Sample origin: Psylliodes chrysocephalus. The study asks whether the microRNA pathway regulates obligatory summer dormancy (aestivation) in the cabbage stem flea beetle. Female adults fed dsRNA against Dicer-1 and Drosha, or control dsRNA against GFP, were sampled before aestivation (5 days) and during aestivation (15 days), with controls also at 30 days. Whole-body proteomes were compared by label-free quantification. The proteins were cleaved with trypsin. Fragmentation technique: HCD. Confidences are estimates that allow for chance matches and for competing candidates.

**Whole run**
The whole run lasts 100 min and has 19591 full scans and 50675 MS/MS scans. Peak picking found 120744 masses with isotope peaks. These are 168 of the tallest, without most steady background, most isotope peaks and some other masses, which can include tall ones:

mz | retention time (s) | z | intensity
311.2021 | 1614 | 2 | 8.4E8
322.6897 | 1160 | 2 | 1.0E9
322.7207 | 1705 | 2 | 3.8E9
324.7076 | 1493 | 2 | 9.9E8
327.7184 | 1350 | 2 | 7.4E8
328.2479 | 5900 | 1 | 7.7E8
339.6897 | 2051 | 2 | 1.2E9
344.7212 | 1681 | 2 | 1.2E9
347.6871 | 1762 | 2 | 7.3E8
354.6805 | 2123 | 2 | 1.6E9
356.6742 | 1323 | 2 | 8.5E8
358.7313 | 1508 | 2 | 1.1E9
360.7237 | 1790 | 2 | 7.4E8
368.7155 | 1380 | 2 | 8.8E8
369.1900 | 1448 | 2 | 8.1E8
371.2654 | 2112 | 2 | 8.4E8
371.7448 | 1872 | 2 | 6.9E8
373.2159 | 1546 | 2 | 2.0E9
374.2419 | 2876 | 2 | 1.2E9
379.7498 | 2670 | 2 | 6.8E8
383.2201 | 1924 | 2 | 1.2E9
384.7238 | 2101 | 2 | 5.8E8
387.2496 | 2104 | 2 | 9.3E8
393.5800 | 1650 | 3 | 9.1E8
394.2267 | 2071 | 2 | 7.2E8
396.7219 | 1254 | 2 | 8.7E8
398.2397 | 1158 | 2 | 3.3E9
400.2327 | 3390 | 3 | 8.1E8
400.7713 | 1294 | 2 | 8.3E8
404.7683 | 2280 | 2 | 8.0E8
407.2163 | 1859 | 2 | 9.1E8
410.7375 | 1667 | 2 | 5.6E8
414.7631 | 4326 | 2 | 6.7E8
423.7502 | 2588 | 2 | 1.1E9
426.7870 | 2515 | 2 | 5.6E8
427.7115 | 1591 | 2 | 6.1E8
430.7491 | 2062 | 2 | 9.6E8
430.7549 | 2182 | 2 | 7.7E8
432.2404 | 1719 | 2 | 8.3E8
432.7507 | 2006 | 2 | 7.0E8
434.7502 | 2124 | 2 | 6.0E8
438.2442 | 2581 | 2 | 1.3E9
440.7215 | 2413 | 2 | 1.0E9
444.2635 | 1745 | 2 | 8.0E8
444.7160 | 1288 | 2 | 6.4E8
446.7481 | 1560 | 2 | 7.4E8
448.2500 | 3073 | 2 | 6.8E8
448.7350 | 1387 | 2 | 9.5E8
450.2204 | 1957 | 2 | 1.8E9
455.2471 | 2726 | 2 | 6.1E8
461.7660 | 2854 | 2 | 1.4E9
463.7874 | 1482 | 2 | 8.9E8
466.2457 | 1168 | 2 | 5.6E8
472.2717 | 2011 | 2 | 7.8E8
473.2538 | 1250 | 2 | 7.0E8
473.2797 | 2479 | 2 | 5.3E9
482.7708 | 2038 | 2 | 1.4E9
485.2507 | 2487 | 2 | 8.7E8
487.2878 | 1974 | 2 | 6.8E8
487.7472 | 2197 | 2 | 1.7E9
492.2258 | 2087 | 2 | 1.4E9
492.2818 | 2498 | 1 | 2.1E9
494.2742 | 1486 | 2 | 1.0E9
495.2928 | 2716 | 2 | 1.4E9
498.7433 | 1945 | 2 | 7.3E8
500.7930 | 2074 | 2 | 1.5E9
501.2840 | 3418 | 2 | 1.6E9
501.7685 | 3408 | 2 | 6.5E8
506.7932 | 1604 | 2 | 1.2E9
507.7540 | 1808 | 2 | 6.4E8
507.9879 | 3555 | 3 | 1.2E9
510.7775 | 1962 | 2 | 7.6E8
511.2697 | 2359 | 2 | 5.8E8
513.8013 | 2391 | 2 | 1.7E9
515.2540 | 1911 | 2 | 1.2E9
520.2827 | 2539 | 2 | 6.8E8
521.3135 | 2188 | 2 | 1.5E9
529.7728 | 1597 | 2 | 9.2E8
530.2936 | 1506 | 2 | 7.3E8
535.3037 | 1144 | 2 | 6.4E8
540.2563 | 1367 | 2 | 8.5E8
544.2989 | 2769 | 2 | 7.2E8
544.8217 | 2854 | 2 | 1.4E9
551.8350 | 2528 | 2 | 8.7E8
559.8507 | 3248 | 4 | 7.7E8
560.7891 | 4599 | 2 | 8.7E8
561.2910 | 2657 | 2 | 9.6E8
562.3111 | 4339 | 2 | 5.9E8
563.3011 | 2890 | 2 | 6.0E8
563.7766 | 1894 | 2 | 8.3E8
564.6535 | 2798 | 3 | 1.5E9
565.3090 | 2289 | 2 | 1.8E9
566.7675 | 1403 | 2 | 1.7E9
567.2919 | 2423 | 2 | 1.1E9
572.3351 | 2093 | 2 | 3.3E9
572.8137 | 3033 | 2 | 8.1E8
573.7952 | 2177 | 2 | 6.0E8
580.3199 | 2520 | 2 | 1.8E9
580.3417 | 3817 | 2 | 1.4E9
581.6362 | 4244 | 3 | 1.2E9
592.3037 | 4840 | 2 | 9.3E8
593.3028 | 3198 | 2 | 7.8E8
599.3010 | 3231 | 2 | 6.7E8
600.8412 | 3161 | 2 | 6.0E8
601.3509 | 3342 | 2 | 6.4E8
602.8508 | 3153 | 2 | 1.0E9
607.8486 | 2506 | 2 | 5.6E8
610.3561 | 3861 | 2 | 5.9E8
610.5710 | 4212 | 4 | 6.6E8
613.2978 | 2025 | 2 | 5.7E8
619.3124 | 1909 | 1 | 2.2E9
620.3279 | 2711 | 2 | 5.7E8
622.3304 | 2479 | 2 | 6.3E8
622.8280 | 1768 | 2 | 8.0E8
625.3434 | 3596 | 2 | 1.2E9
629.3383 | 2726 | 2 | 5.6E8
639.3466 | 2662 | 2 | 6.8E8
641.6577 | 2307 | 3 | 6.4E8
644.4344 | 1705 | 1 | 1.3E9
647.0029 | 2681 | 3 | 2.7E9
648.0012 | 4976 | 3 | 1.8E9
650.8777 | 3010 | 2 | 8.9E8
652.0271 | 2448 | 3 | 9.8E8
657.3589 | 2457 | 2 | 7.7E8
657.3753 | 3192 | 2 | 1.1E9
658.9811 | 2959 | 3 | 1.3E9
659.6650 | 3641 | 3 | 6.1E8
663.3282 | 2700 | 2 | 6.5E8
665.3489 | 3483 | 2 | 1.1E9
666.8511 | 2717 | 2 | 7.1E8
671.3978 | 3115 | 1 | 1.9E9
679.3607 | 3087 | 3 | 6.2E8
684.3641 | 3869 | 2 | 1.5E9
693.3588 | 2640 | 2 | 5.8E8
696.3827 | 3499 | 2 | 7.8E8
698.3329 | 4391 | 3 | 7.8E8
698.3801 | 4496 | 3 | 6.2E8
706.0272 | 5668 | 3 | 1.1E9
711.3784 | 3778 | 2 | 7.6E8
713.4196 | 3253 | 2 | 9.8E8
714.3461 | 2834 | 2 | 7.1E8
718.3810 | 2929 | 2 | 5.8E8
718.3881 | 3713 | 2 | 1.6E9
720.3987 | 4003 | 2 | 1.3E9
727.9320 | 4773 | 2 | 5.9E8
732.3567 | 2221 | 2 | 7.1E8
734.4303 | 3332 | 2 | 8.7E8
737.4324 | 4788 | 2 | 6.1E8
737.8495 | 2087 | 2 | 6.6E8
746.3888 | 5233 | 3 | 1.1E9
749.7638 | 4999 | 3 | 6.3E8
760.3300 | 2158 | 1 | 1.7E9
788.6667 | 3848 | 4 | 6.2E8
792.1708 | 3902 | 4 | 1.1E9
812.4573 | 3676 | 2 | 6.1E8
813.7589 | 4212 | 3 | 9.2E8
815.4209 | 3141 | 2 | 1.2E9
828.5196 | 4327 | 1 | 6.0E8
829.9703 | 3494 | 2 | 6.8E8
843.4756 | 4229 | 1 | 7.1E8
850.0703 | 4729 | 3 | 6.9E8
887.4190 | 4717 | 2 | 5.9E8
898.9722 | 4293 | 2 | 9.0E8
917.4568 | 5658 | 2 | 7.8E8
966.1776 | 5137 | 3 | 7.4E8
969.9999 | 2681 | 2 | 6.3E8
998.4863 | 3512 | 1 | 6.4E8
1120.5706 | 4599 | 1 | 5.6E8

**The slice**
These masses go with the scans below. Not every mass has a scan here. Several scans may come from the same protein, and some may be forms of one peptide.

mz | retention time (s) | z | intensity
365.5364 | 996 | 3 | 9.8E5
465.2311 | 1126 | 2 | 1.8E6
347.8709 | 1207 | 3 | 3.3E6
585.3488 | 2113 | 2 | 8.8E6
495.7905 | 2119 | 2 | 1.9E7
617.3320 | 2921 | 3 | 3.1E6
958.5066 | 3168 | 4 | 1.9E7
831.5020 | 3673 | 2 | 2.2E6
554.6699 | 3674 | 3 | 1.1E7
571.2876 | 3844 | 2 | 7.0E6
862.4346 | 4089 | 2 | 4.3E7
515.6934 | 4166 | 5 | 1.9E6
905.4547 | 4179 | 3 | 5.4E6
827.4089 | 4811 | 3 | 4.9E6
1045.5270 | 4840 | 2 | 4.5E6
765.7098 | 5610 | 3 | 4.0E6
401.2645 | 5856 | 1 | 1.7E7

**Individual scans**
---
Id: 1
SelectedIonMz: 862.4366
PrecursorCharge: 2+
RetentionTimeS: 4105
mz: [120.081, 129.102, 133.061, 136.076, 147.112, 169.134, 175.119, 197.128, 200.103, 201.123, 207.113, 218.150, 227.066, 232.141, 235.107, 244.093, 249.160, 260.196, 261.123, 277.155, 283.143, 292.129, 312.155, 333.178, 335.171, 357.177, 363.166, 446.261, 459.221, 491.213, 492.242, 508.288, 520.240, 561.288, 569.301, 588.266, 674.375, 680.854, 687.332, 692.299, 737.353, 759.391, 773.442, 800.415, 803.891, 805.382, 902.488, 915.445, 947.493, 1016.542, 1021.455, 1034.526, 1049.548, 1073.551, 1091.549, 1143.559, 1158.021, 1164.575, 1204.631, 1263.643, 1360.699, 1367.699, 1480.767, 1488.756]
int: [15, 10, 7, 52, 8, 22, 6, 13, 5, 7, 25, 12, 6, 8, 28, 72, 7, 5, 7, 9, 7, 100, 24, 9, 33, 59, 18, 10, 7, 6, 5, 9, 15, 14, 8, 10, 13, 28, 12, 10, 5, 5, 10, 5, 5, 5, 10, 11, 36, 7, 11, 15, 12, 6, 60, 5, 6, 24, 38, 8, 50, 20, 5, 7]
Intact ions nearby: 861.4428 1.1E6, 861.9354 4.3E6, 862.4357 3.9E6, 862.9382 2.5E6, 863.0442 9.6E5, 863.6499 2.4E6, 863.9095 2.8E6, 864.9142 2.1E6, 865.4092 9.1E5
Leading candidate: DQLYLGSPINDYIGR - 99%
Protein: Strictosidine synthase conserved region domain-containing protein (PSYICH_LOCUS11366, A0A9P0D256)
Assignments:
136.076	imm(Y)
175.119	y1
227.066	b2-17
232.141	y2
244.093	b2
357.177	b3
492.242	a4
508.288	y4
520.240	b4
737.353	y6
947.493	y8
1034.526	y9
1091.549	y10
1204.631	y11
1367.699	y12
1480.767	y13
Probably co-isolated: YAGAPVDFEVIDIDAK, charge 2, m/z 861.93; its peaks: y1 147.112, y2 218.150, b2 235.107, b3 292.129, y3 333.178, b4 363.166, y4 446.261, y5 561.288, y6 674.375, y7 773.442, y8 902.488, y9 1049.548, y10 1164.575, y11 1263.643, y12 1360.699, y14 1488.756

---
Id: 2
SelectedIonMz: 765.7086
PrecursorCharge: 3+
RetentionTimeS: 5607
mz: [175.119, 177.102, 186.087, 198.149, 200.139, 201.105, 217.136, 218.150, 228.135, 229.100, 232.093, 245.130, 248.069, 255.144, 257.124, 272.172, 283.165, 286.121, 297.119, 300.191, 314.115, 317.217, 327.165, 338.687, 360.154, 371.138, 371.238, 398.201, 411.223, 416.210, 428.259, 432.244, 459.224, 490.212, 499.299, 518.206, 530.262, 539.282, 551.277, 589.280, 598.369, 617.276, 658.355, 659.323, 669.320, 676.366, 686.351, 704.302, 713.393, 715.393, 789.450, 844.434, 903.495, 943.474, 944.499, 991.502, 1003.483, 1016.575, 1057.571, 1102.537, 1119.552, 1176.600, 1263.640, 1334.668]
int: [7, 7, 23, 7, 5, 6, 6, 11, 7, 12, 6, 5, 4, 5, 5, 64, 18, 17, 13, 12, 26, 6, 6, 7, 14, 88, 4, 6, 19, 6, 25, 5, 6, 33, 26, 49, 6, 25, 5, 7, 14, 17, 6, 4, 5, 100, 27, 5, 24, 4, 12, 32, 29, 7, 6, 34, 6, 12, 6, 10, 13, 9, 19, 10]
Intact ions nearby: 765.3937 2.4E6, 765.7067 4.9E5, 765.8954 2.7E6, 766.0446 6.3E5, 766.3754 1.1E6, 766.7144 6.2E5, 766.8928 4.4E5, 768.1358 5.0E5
Leading candidate: C[+39.9949]GIGFVSGSLASC[+57.0215]INIPFDVAK - 70% or none of these - 30%
Protein: Mitochondrial 2-oxodicarboxylate carrier (PSYICH_LOCUS5213, A0A9P0GAP9), if the peptide is right
Assignments:
200.139	y2-18
217.136	int(PF-28)
218.150	y2
228.135	int(IN)
232.093	int(SGS)
245.130	int(PF)
248.069	int(SC[+57.0215])
286.121	a3
300.191	y3-17
314.115	b3
317.217	y3
338.687	y6^2
360.154	int(PFD)
371.138	b4
432.244	y4
459.224	int(PFDV)
490.212	a5
518.206	b5
530.262	int(PFDVA)
589.280	a6
617.276	b6
658.355	y6-18
659.323	y12-17^2
676.366	y6
704.302	b7
789.450	y7
903.495	y8
991.502	y19^2
1016.575	y9
1176.600	y10
1263.640	y11
1334.668	y12

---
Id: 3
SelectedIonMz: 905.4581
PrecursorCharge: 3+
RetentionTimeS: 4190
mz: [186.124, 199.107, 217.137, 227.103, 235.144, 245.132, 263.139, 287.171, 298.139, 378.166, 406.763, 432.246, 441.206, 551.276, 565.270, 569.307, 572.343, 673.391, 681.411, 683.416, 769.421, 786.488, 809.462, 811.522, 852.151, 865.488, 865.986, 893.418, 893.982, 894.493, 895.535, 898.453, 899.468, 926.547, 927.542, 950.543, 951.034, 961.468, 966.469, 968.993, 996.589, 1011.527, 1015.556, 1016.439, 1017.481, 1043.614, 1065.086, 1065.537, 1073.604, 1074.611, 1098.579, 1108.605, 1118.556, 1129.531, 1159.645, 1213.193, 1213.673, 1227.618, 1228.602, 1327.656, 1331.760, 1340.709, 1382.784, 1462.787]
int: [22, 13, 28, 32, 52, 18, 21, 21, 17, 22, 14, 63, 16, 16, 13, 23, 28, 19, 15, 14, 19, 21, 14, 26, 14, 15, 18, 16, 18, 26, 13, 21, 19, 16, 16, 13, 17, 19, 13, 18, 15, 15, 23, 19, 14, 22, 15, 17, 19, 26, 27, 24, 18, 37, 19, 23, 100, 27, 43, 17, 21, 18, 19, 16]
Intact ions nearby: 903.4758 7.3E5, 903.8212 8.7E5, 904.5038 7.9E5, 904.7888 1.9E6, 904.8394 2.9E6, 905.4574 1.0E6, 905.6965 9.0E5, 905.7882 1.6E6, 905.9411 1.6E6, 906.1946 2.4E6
Leading candidate: LMSPEAFAEYNGELYTTLHGGVIAK as its M+3 isotope - 40% or LMSPEAFAEYN[+0.9840]GELYTTLHGGVIAK as its M+2 isotope - 20% or none of these - 40%
Protein: Strictosidine synthase conserved region domain-containing protein (PSYICH_LOCUS11366, A0A9P0D256), if the peptide is right
Assignments, taking the likeliest candidate:
217.137	a2
245.132	b2
681.411	y7
895.535	y9
898.453	prec-18^3
996.589	y10
1159.645	y11

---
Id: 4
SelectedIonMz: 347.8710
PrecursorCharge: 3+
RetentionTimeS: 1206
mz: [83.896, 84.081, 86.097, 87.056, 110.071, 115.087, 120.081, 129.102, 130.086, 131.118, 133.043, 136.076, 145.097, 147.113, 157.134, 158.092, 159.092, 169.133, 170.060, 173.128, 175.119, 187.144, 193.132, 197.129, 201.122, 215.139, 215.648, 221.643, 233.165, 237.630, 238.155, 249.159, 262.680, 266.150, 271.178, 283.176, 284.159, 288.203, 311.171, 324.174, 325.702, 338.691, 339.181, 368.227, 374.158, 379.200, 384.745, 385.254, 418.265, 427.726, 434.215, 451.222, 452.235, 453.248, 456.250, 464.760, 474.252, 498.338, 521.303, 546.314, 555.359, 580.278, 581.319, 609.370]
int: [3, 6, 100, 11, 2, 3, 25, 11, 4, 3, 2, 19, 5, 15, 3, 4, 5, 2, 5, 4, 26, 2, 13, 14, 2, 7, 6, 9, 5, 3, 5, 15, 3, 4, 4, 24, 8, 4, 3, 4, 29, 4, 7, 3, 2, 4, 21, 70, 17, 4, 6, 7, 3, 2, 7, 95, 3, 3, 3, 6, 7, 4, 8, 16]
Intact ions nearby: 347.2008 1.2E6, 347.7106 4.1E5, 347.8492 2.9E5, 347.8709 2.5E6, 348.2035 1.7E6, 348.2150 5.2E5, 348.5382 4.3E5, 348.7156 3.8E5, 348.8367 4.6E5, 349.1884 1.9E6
Leading candidate: IC[+57.0215]GRPLGLR - 98%
Protein: Strictosidine synthase conserved region domain-containing protein (PSYICH_LOCUS11366, A0A9P0D256)
Assignments:
86.097	imm(L/I)
133.043	imm(C(cam))
158.092	y1-17
175.119	y1
271.178	y2-17
288.203	y2
374.158	int(C[+57.0215]GR)
384.745	y7^2
456.250	y8-17^2
464.760	y8^2
521.303	prec^2
555.359	y5

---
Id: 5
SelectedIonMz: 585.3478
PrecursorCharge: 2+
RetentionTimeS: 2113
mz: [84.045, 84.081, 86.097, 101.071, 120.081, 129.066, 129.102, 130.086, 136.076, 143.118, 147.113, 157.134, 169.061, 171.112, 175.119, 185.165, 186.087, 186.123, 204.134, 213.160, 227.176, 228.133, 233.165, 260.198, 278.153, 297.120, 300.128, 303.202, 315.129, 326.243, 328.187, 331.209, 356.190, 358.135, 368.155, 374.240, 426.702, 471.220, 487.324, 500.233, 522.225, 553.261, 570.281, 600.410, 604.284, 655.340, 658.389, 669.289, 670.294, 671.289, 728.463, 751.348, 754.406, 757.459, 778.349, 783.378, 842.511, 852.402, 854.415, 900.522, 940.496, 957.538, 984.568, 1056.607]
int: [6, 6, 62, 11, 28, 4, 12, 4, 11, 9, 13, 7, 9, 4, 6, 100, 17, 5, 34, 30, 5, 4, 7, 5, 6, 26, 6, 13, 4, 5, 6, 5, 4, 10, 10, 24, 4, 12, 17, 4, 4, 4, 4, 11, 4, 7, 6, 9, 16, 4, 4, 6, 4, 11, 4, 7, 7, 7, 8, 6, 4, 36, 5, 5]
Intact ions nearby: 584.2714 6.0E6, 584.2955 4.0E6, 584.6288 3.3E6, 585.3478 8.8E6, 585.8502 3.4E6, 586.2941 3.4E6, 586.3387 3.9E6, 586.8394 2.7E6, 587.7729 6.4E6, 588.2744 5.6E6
Leading candidate: LVDNQIIAVGK - 99%
Protein: Strictosidine synthase conserved region domain-containing protein (PSYICH_LOCUS11366, A0A9P0D256)
Assignments:
84.045	imm(Q-17)
84.081	imm(K-17)
86.097	imm(L/I)
101.071	imm(Q)
129.102	y1-18
130.086	y1-17
143.118	int(AV-28)
147.113	y1
171.112	int(AV)
185.165	a2
186.123	y2-18
204.134	y2
213.160	b2
227.176	int(II)
228.133	int(AVG)
303.202	y3
328.187	b3
356.190	int(NQI)
358.135	int(DNQ)
374.240	y4
471.220	int(DNQI)
487.324	y5
553.261	b5-17
600.410	y6
728.463	y7
842.511	y8
957.538	y9
1056.607	y10

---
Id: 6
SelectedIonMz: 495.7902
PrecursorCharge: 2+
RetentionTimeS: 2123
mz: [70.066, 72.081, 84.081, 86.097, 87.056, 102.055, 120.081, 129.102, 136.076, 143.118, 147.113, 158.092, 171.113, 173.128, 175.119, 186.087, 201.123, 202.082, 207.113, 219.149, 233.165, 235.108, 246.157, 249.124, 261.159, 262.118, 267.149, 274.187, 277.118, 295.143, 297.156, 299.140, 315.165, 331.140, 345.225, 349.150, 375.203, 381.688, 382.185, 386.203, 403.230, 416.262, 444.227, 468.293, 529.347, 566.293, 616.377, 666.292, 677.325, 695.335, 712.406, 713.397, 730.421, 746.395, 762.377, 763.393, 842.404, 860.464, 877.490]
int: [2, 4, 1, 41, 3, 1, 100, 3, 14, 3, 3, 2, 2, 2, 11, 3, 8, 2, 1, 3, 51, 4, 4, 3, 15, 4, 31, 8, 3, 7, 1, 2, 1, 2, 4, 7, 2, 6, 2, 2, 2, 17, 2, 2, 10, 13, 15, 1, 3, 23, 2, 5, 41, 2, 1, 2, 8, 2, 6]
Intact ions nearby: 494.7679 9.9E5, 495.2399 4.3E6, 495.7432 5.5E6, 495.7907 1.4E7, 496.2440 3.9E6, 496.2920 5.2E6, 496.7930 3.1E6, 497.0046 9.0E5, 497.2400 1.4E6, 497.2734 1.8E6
Leading candidate: LFNSLAVAR - 99%
Protein: Strictosidine synthase conserved region domain-containing protein (PSYICH_LOCUS11366, A0A9P0D256)
Assignments:
72.081	imm(V)
86.097	imm(L/I)
87.056	imm(N)
120.081	imm(F)
143.118	int(AV-28)
158.092	y1-17
171.113	int(AV)
173.128	int(SL-28)
175.119	y1
201.123	int(SL)
202.082	int(NS)
233.165	a2
246.157	y2
261.159	b2
262.118	int(FN)
297.156	int(NSL-18)
315.165	int(NSL)
331.140	int(FNS-18)
345.225	y3
349.150	int(FNS)
375.203	b3
386.203	int(NSLA)
416.262	y4
444.227	b4-18
529.347	y5
616.377	y6
712.406	y7-18
713.397	y7-17
730.421	y7
860.464	y8-17
877.490	y8
Probably co-isolated: FFEYEVR, charge 2, m/z 495.24; its peaks: y2 274.187, b2 295.143, y3 403.230, y4 566.293, y5 695.335, y6 842.404

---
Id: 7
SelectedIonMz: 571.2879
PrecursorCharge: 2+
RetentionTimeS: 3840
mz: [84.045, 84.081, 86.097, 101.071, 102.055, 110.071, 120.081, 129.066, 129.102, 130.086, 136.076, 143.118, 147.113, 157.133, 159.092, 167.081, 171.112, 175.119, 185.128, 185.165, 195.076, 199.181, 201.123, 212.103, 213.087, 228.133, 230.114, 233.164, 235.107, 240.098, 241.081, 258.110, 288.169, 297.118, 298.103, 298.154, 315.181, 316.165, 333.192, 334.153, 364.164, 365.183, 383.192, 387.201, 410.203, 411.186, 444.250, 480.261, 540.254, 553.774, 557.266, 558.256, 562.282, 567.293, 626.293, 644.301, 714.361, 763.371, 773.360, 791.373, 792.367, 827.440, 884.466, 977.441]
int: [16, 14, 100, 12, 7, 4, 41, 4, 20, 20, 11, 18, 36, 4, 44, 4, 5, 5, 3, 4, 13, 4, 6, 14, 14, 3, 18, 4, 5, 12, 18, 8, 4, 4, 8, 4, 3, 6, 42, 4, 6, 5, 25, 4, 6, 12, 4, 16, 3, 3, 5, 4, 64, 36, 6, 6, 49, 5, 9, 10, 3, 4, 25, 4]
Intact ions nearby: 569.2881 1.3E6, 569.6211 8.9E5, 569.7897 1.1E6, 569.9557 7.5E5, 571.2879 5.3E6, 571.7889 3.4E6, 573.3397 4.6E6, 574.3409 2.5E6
Leading candidate: QEGLFSFWK - 99%
Protein: Mitochondrial 2-oxodicarboxylate carrier (PSYICH_LOCUS5213, A0A9P0GAP9)
Assignments:
84.045	imm(E-18)
84.081	imm(K-17)
86.097	imm(L/I)
101.071	a1
102.055	imm(E)
120.081	imm(F)
129.102	y1-18
130.086	y1-17
143.118	int(GL-28)
147.113	y1
159.092	imm(W)
171.112	int(GL)
230.114	a2
235.107	int(FS)
240.098	b2-18
241.081	b2-17
258.110	b2
297.118	b3-18
298.103	b3-17
315.181	y2-18
316.165	y2-17
333.192	y2
334.153	int(FW)
410.203	b4-18
411.186	b4-17
480.261	y3
558.256	b5-17
562.282	prec-18^2
567.293	y4
644.301	b6-18
714.361	y5
791.373	b7-18
827.440	y6
884.466	y7

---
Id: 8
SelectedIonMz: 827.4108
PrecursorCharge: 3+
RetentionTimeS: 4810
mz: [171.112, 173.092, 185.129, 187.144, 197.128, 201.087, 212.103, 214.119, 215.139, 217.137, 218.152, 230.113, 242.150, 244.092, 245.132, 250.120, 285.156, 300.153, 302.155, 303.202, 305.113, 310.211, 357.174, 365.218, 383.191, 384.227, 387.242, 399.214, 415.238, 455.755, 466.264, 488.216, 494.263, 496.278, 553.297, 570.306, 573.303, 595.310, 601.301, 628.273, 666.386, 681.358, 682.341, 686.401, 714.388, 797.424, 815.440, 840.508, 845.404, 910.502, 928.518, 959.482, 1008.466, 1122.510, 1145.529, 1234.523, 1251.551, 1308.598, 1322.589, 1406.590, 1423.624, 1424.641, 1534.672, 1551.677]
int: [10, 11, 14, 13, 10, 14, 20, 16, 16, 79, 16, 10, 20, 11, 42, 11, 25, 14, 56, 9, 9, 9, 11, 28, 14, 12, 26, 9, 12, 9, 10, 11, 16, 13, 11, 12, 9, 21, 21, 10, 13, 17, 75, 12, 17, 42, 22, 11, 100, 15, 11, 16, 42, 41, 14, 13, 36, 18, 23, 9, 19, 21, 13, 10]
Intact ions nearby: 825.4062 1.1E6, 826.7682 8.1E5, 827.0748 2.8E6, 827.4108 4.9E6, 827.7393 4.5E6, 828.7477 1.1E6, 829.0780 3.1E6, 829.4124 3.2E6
Leading candidate: IMGIGELTIQTAENYYSTEFAK as its M+1 isotope - 99%
Protein: Strictosidine synthase conserved region domain-containing protein (PSYICH_LOCUS11366, A0A9P0D256)
Assignments:
171.112	int(GI)
173.092	int(TA)
187.144	int(LT-28)
197.128	int(LT-18)
201.087	int(AE)
212.103	int(QT-18)
215.139	int(LT)
217.137	a2
218.152	y2
230.113	int(QT)
242.150	int(IQ)
244.092	int(EN)
245.132	b2
300.153	int(IGE)
302.155	b3
357.174	int(GIGE)
365.218	y3
387.242	a4
415.238	b4
494.263	y4
573.303	a6
595.310	y5
601.301	b6
682.341	y6
714.388	b7
797.424	b8-18
815.440	b8
845.404	y7
910.502	b9-18
928.518	b9
1008.466	y8
1122.510	y9
1234.523	y10-17
1251.551	y10
1322.589	y11
1534.672	y13-17

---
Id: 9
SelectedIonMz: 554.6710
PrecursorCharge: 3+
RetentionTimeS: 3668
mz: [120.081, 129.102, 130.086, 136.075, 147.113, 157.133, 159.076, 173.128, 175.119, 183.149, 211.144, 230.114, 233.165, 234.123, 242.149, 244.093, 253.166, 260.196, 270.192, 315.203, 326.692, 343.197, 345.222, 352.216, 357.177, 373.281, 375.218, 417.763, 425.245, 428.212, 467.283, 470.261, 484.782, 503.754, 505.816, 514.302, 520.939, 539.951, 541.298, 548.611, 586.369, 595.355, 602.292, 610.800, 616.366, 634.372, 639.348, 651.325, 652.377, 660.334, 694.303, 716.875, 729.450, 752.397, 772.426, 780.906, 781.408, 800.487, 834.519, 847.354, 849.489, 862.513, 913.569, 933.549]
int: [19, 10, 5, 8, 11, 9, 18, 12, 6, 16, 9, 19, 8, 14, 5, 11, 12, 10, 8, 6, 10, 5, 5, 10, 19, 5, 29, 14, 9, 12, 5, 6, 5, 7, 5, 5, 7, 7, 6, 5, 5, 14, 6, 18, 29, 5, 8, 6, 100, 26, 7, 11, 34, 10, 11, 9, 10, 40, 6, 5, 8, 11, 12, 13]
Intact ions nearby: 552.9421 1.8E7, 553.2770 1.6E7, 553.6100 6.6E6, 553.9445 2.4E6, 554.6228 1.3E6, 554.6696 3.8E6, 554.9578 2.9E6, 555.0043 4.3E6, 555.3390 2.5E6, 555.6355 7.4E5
Leading candidate: IRPLDGPLAINEILK - 99%
Protein: Strictosidine synthase conserved region domain-containing protein (PSYICH_LOCUS11366, A0A9P0D256)
Assignments:
129.102	y1-18
130.086	y1-17
147.113	y1
175.119	b3-18^2
183.149	int(PL-28)
211.144	int(PL)
244.093	int(NE)
253.166	b2-17
260.196	y2
270.192	b2
326.692	b6^2
357.177	int(INE)
373.281	y3
375.218	b7^2
428.212	int(AINE)
467.283	b9^2
470.261	int(INEI)
505.816	y9^2
595.355	b5
616.366	y5
634.372	b6-18
652.377	b6
729.450	y6
800.487	y7
834.519	a8
862.513	b8
913.569	y8
933.549	b9

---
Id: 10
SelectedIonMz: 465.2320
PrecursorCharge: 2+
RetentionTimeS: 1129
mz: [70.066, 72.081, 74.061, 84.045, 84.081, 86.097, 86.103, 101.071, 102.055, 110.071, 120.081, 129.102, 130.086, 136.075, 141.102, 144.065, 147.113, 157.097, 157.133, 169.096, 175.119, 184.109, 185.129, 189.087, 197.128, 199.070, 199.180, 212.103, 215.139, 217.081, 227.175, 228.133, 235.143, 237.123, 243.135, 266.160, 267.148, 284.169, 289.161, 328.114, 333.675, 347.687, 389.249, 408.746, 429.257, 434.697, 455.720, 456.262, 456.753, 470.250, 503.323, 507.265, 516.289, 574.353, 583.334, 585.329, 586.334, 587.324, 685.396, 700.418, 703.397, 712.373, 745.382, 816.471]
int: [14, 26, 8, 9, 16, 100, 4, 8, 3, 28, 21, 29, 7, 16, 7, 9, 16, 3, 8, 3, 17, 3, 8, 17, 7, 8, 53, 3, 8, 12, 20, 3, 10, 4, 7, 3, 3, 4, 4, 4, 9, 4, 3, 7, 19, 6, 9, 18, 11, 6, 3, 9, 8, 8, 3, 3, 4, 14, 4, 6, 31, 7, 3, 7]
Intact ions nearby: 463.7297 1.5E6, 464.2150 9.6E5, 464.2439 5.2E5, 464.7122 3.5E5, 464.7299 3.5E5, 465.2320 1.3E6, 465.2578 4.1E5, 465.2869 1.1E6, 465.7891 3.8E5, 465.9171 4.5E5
Leading candidate: DTEIWHK as its M+1 isotope - 85% or none of these - 15%
Protein: Strictosidine synthase conserved region domain-containing protein (PSYICH_LOCUS11366, A0A9P0D256)
Assignments:
74.061	imm(T)
84.045	imm(E-18)
84.081	imm(K-17)
86.097	imm(L/I)
102.055	imm(E)
110.071	imm(H)
129.102	y1-18
130.086	y1-17
147.113	y1
189.087	a2
199.070	b2-18
217.081	b2
266.160	y2-18
267.148	y2-17
284.169	y2
328.114	b3-18
347.687	y5-18^2
455.720	prec-18^2
470.250	y3
583.334	y4
712.373	y5

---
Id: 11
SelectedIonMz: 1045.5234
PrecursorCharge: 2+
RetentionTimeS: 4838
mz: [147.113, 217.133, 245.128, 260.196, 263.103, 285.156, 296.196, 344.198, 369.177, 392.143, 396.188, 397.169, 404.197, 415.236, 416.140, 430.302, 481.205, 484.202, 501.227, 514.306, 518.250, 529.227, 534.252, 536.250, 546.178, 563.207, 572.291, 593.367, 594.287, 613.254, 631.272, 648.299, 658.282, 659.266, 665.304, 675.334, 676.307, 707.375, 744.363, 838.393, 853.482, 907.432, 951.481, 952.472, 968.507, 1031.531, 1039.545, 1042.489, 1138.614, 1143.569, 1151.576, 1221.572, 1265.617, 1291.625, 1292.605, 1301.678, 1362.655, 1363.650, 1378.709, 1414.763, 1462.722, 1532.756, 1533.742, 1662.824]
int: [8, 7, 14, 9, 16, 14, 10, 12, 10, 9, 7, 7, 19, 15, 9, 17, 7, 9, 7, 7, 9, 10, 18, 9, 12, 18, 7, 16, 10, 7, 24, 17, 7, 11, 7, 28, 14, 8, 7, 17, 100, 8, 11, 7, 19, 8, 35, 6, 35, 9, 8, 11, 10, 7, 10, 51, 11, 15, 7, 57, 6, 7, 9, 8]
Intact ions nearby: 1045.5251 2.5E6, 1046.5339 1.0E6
Leading candidate: FDENGILYVADPYYGILK - 99%
Protein: Strictosidine synthase conserved region domain-containing protein (PSYICH_LOCUS11366, A0A9P0D256)
Assignments:
147.113	y1
260.196	y2
263.103	b2
285.156	int(NGI)
392.143	b3
416.140	int(DENG)
430.302	y4
481.205	int(PYYG)
546.178	b5-17
563.207	b5
593.367	y5
658.282	b6-18
659.266	b6-17
707.375	int(PYYGIL)
853.482	y7
951.481	y8-17
968.507	y8
1039.545	y9
1138.614	y10
1301.678	y11
1414.763	y12

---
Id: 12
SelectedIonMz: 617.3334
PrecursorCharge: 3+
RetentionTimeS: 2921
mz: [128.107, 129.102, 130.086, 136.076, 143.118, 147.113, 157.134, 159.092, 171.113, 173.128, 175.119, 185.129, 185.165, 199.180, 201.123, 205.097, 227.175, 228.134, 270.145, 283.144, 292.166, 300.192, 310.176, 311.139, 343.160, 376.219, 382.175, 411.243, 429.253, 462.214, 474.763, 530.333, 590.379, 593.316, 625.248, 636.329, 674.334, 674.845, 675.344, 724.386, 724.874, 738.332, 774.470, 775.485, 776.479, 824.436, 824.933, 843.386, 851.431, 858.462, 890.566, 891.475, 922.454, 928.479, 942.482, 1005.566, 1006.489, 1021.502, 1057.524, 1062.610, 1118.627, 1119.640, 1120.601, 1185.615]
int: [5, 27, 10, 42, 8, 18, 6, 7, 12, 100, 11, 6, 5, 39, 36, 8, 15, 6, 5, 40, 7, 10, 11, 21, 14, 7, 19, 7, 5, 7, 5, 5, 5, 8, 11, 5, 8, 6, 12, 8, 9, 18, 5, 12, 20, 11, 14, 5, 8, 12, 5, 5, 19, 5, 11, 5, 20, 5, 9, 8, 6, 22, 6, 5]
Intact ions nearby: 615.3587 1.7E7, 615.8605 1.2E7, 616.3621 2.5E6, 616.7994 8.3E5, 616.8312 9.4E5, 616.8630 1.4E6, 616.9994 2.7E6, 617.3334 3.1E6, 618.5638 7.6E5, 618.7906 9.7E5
Leading candidate: SISIVYKEEGFTALYK as its M+2 isotope - 99%
Protein: Mitochondrial 2-oxodicarboxylate carrier (PSYICH_LOCUS5213, A0A9P0GAP9)
Assignments:
129.102	y1-18
130.086	y1-17
136.076	imm(Y)
147.113	y1
173.128	a2
201.123	b2
270.145	b3-18
292.166	y2-18
300.192	int(SIV)
310.176	y2
593.316	y10^2
674.845	y11^2
675.344	y11^2 iso1
724.386	y12^2
824.436	y14^2
824.933	y14^2 iso1
851.431	b15^2
928.479	y8
1057.524	y9
1185.615	y10

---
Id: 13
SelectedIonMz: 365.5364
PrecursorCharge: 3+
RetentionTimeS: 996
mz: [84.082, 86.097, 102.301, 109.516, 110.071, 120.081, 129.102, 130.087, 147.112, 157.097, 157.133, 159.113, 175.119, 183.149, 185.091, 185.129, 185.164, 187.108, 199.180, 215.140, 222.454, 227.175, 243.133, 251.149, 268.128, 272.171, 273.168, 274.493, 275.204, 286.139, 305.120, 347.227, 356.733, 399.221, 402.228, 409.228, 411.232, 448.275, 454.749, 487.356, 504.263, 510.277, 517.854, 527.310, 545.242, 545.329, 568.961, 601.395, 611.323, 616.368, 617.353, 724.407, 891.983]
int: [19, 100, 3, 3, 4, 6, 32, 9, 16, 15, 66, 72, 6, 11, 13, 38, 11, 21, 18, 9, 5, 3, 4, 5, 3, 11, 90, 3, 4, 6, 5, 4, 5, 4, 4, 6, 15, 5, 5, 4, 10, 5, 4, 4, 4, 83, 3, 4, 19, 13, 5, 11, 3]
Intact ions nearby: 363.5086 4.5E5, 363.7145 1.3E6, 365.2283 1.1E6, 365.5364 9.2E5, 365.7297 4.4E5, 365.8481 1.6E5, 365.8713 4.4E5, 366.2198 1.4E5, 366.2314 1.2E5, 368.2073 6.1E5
Leading candidate: SVSPLTTHPR - 99%
Protein: Strictosidine synthase conserved region domain-containing protein (PSYICH_LOCUS11366, A0A9P0D256)
Assignments:
86.097	imm(L/I)
110.071	imm(H)
159.113	a2
175.119	y1
187.108	b2
272.171	y2
274.493	y7^3
399.221	int(SPLT)
402.228	y7-18^2
409.228	y3
411.232	y7^2
454.749	y8^2
510.277	y4
611.323	y5
724.407	y6

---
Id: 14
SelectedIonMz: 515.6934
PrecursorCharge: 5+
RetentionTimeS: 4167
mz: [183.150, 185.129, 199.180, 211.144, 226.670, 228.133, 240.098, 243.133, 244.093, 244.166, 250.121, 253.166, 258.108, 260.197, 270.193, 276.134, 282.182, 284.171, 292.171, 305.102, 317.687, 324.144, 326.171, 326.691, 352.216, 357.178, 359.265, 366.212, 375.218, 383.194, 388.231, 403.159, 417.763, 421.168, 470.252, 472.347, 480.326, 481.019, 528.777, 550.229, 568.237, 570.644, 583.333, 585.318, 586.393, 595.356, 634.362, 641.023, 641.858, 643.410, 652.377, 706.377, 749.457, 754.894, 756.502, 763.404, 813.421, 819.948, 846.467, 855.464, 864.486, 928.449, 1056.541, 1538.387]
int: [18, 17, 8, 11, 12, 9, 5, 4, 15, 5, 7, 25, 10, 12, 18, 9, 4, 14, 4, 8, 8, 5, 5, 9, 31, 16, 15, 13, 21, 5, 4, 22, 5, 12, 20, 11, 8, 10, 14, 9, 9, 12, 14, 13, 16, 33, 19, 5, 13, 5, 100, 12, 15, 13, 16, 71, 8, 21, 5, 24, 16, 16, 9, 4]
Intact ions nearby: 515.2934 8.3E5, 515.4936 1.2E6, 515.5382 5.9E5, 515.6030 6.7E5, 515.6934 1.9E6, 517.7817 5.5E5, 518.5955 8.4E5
Leading candidate: IRPLDGPLAINEILKDTEIWHK as its M+3 isotope - 99%
Protein: Strictosidine synthase conserved region domain-containing protein (PSYICH_LOCUS11366, A0A9P0D256)
Assignments:
183.150	int(PL-28)
185.129	int(LA)
211.144	int(PL)
228.133	int(IN)
243.133	int(EI)
244.093	int(NE)
253.166	b2-17
270.193	b2
282.182	int(PLA)
284.171	y2
292.171	y4^2
317.687	b6-18^2
324.144	int(WH)
326.171	int(PLD)
326.691	b6^2
357.178	int(INE)
366.212	b7-18^2
375.218	b7^2
383.194	int(PLDG)
470.252	y3
480.326	b4
528.777	y8^2
570.644	y14^3
583.333	y4
585.318	y9^2
595.356	b5
634.362	b6-18
641.858	y10^2
652.377	b6
706.377	y11^2
754.894	y12-17^2
763.404	y12^2
813.421	y6
819.948	y13^2
846.467	y14-18^2
855.464	y14^2
928.449	y7
1056.541	y8

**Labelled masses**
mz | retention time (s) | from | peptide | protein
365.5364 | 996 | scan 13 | SVSPLTTHPR | Strictosidine synthase conserved region domain-containing protein (A0A9P0D256)
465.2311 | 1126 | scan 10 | DTEIWHK as its M+1 isotope | Strictosidine synthase conserved region domain-containing protein (A0A9P0D256)
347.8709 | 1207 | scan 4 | IC[+57.0215]GRPLGLR | Strictosidine synthase conserved region domain-containing protein (A0A9P0D256)
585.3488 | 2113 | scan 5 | LVDNQIIAVGK | Strictosidine synthase conserved region domain-containing protein (A0A9P0D256)
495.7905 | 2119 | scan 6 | LFNSLAVAR | Strictosidine synthase conserved region domain-containing protein (A0A9P0D256)
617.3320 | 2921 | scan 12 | SISIVYKEEGFTALYK as its M+2 isotope | Mitochondrial 2-oxodicarboxylate carrier (A0A9P0GAP9)
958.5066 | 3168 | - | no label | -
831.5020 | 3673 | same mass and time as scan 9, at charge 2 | IRPLDGPLAINEILK | Strictosidine synthase conserved region domain-containing protein (A0A9P0D256)
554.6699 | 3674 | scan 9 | IRPLDGPLAINEILK | Strictosidine synthase conserved region domain-containing protein (A0A9P0D256)
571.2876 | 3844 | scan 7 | QEGLFSFWK | Mitochondrial 2-oxodicarboxylate carrier (A0A9P0GAP9)
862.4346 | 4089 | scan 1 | DQLYLGSPINDYIGR | Strictosidine synthase conserved region domain-containing protein (A0A9P0D256)
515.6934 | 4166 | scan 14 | IRPLDGPLAINEILKDTEIWHK as its M+3 isotope | Strictosidine synthase conserved region domain-containing protein (A0A9P0D256)
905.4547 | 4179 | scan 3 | LMSPEAFAEYNGELYTTLHGGVIAK as its M+3 isotope (only a guess) | Strictosidine synthase conserved region domain-containing protein (A0A9P0D256), if the peptide is right
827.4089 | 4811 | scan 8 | IMGIGELTIQTAENYYSTEFAK as its M+1 isotope | Strictosidine synthase conserved region domain-containing protein (A0A9P0D256)
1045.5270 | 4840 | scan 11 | FDENGILYVADPYYGILK | Strictosidine synthase conserved region domain-containing protein (A0A9P0D256)
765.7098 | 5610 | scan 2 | C[+39.9949]GIGFVSGSLASC[+57.0215]INIPFDVAK (uncertain) | Mitochondrial 2-oxodicarboxylate carrier (A0A9P0GAP9), if the peptide is right
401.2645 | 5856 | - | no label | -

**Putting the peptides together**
- Scans 1, 4, 5, 6, 8, 9, 10, 11, 13 and 14: 10 peptides of Strictosidine synthase conserved region domain-containing protein (PSYICH_LOCUS11366, A0A9P0D256). These scans cover residues 42-63, 91-101, 114-140, 165-173, 312-333, 344-353 and 387-401 of its 615 residues. Scan 3 may belong here too.
- Scans 7 and 12: 2 peptides of Mitochondrial 2-oxodicarboxylate carrier (PSYICH_LOCUS5213, A0A9P0GAP9). These scans cover residues 67-75 and 255-270 of its 302 residues. Scan 2 may belong here too.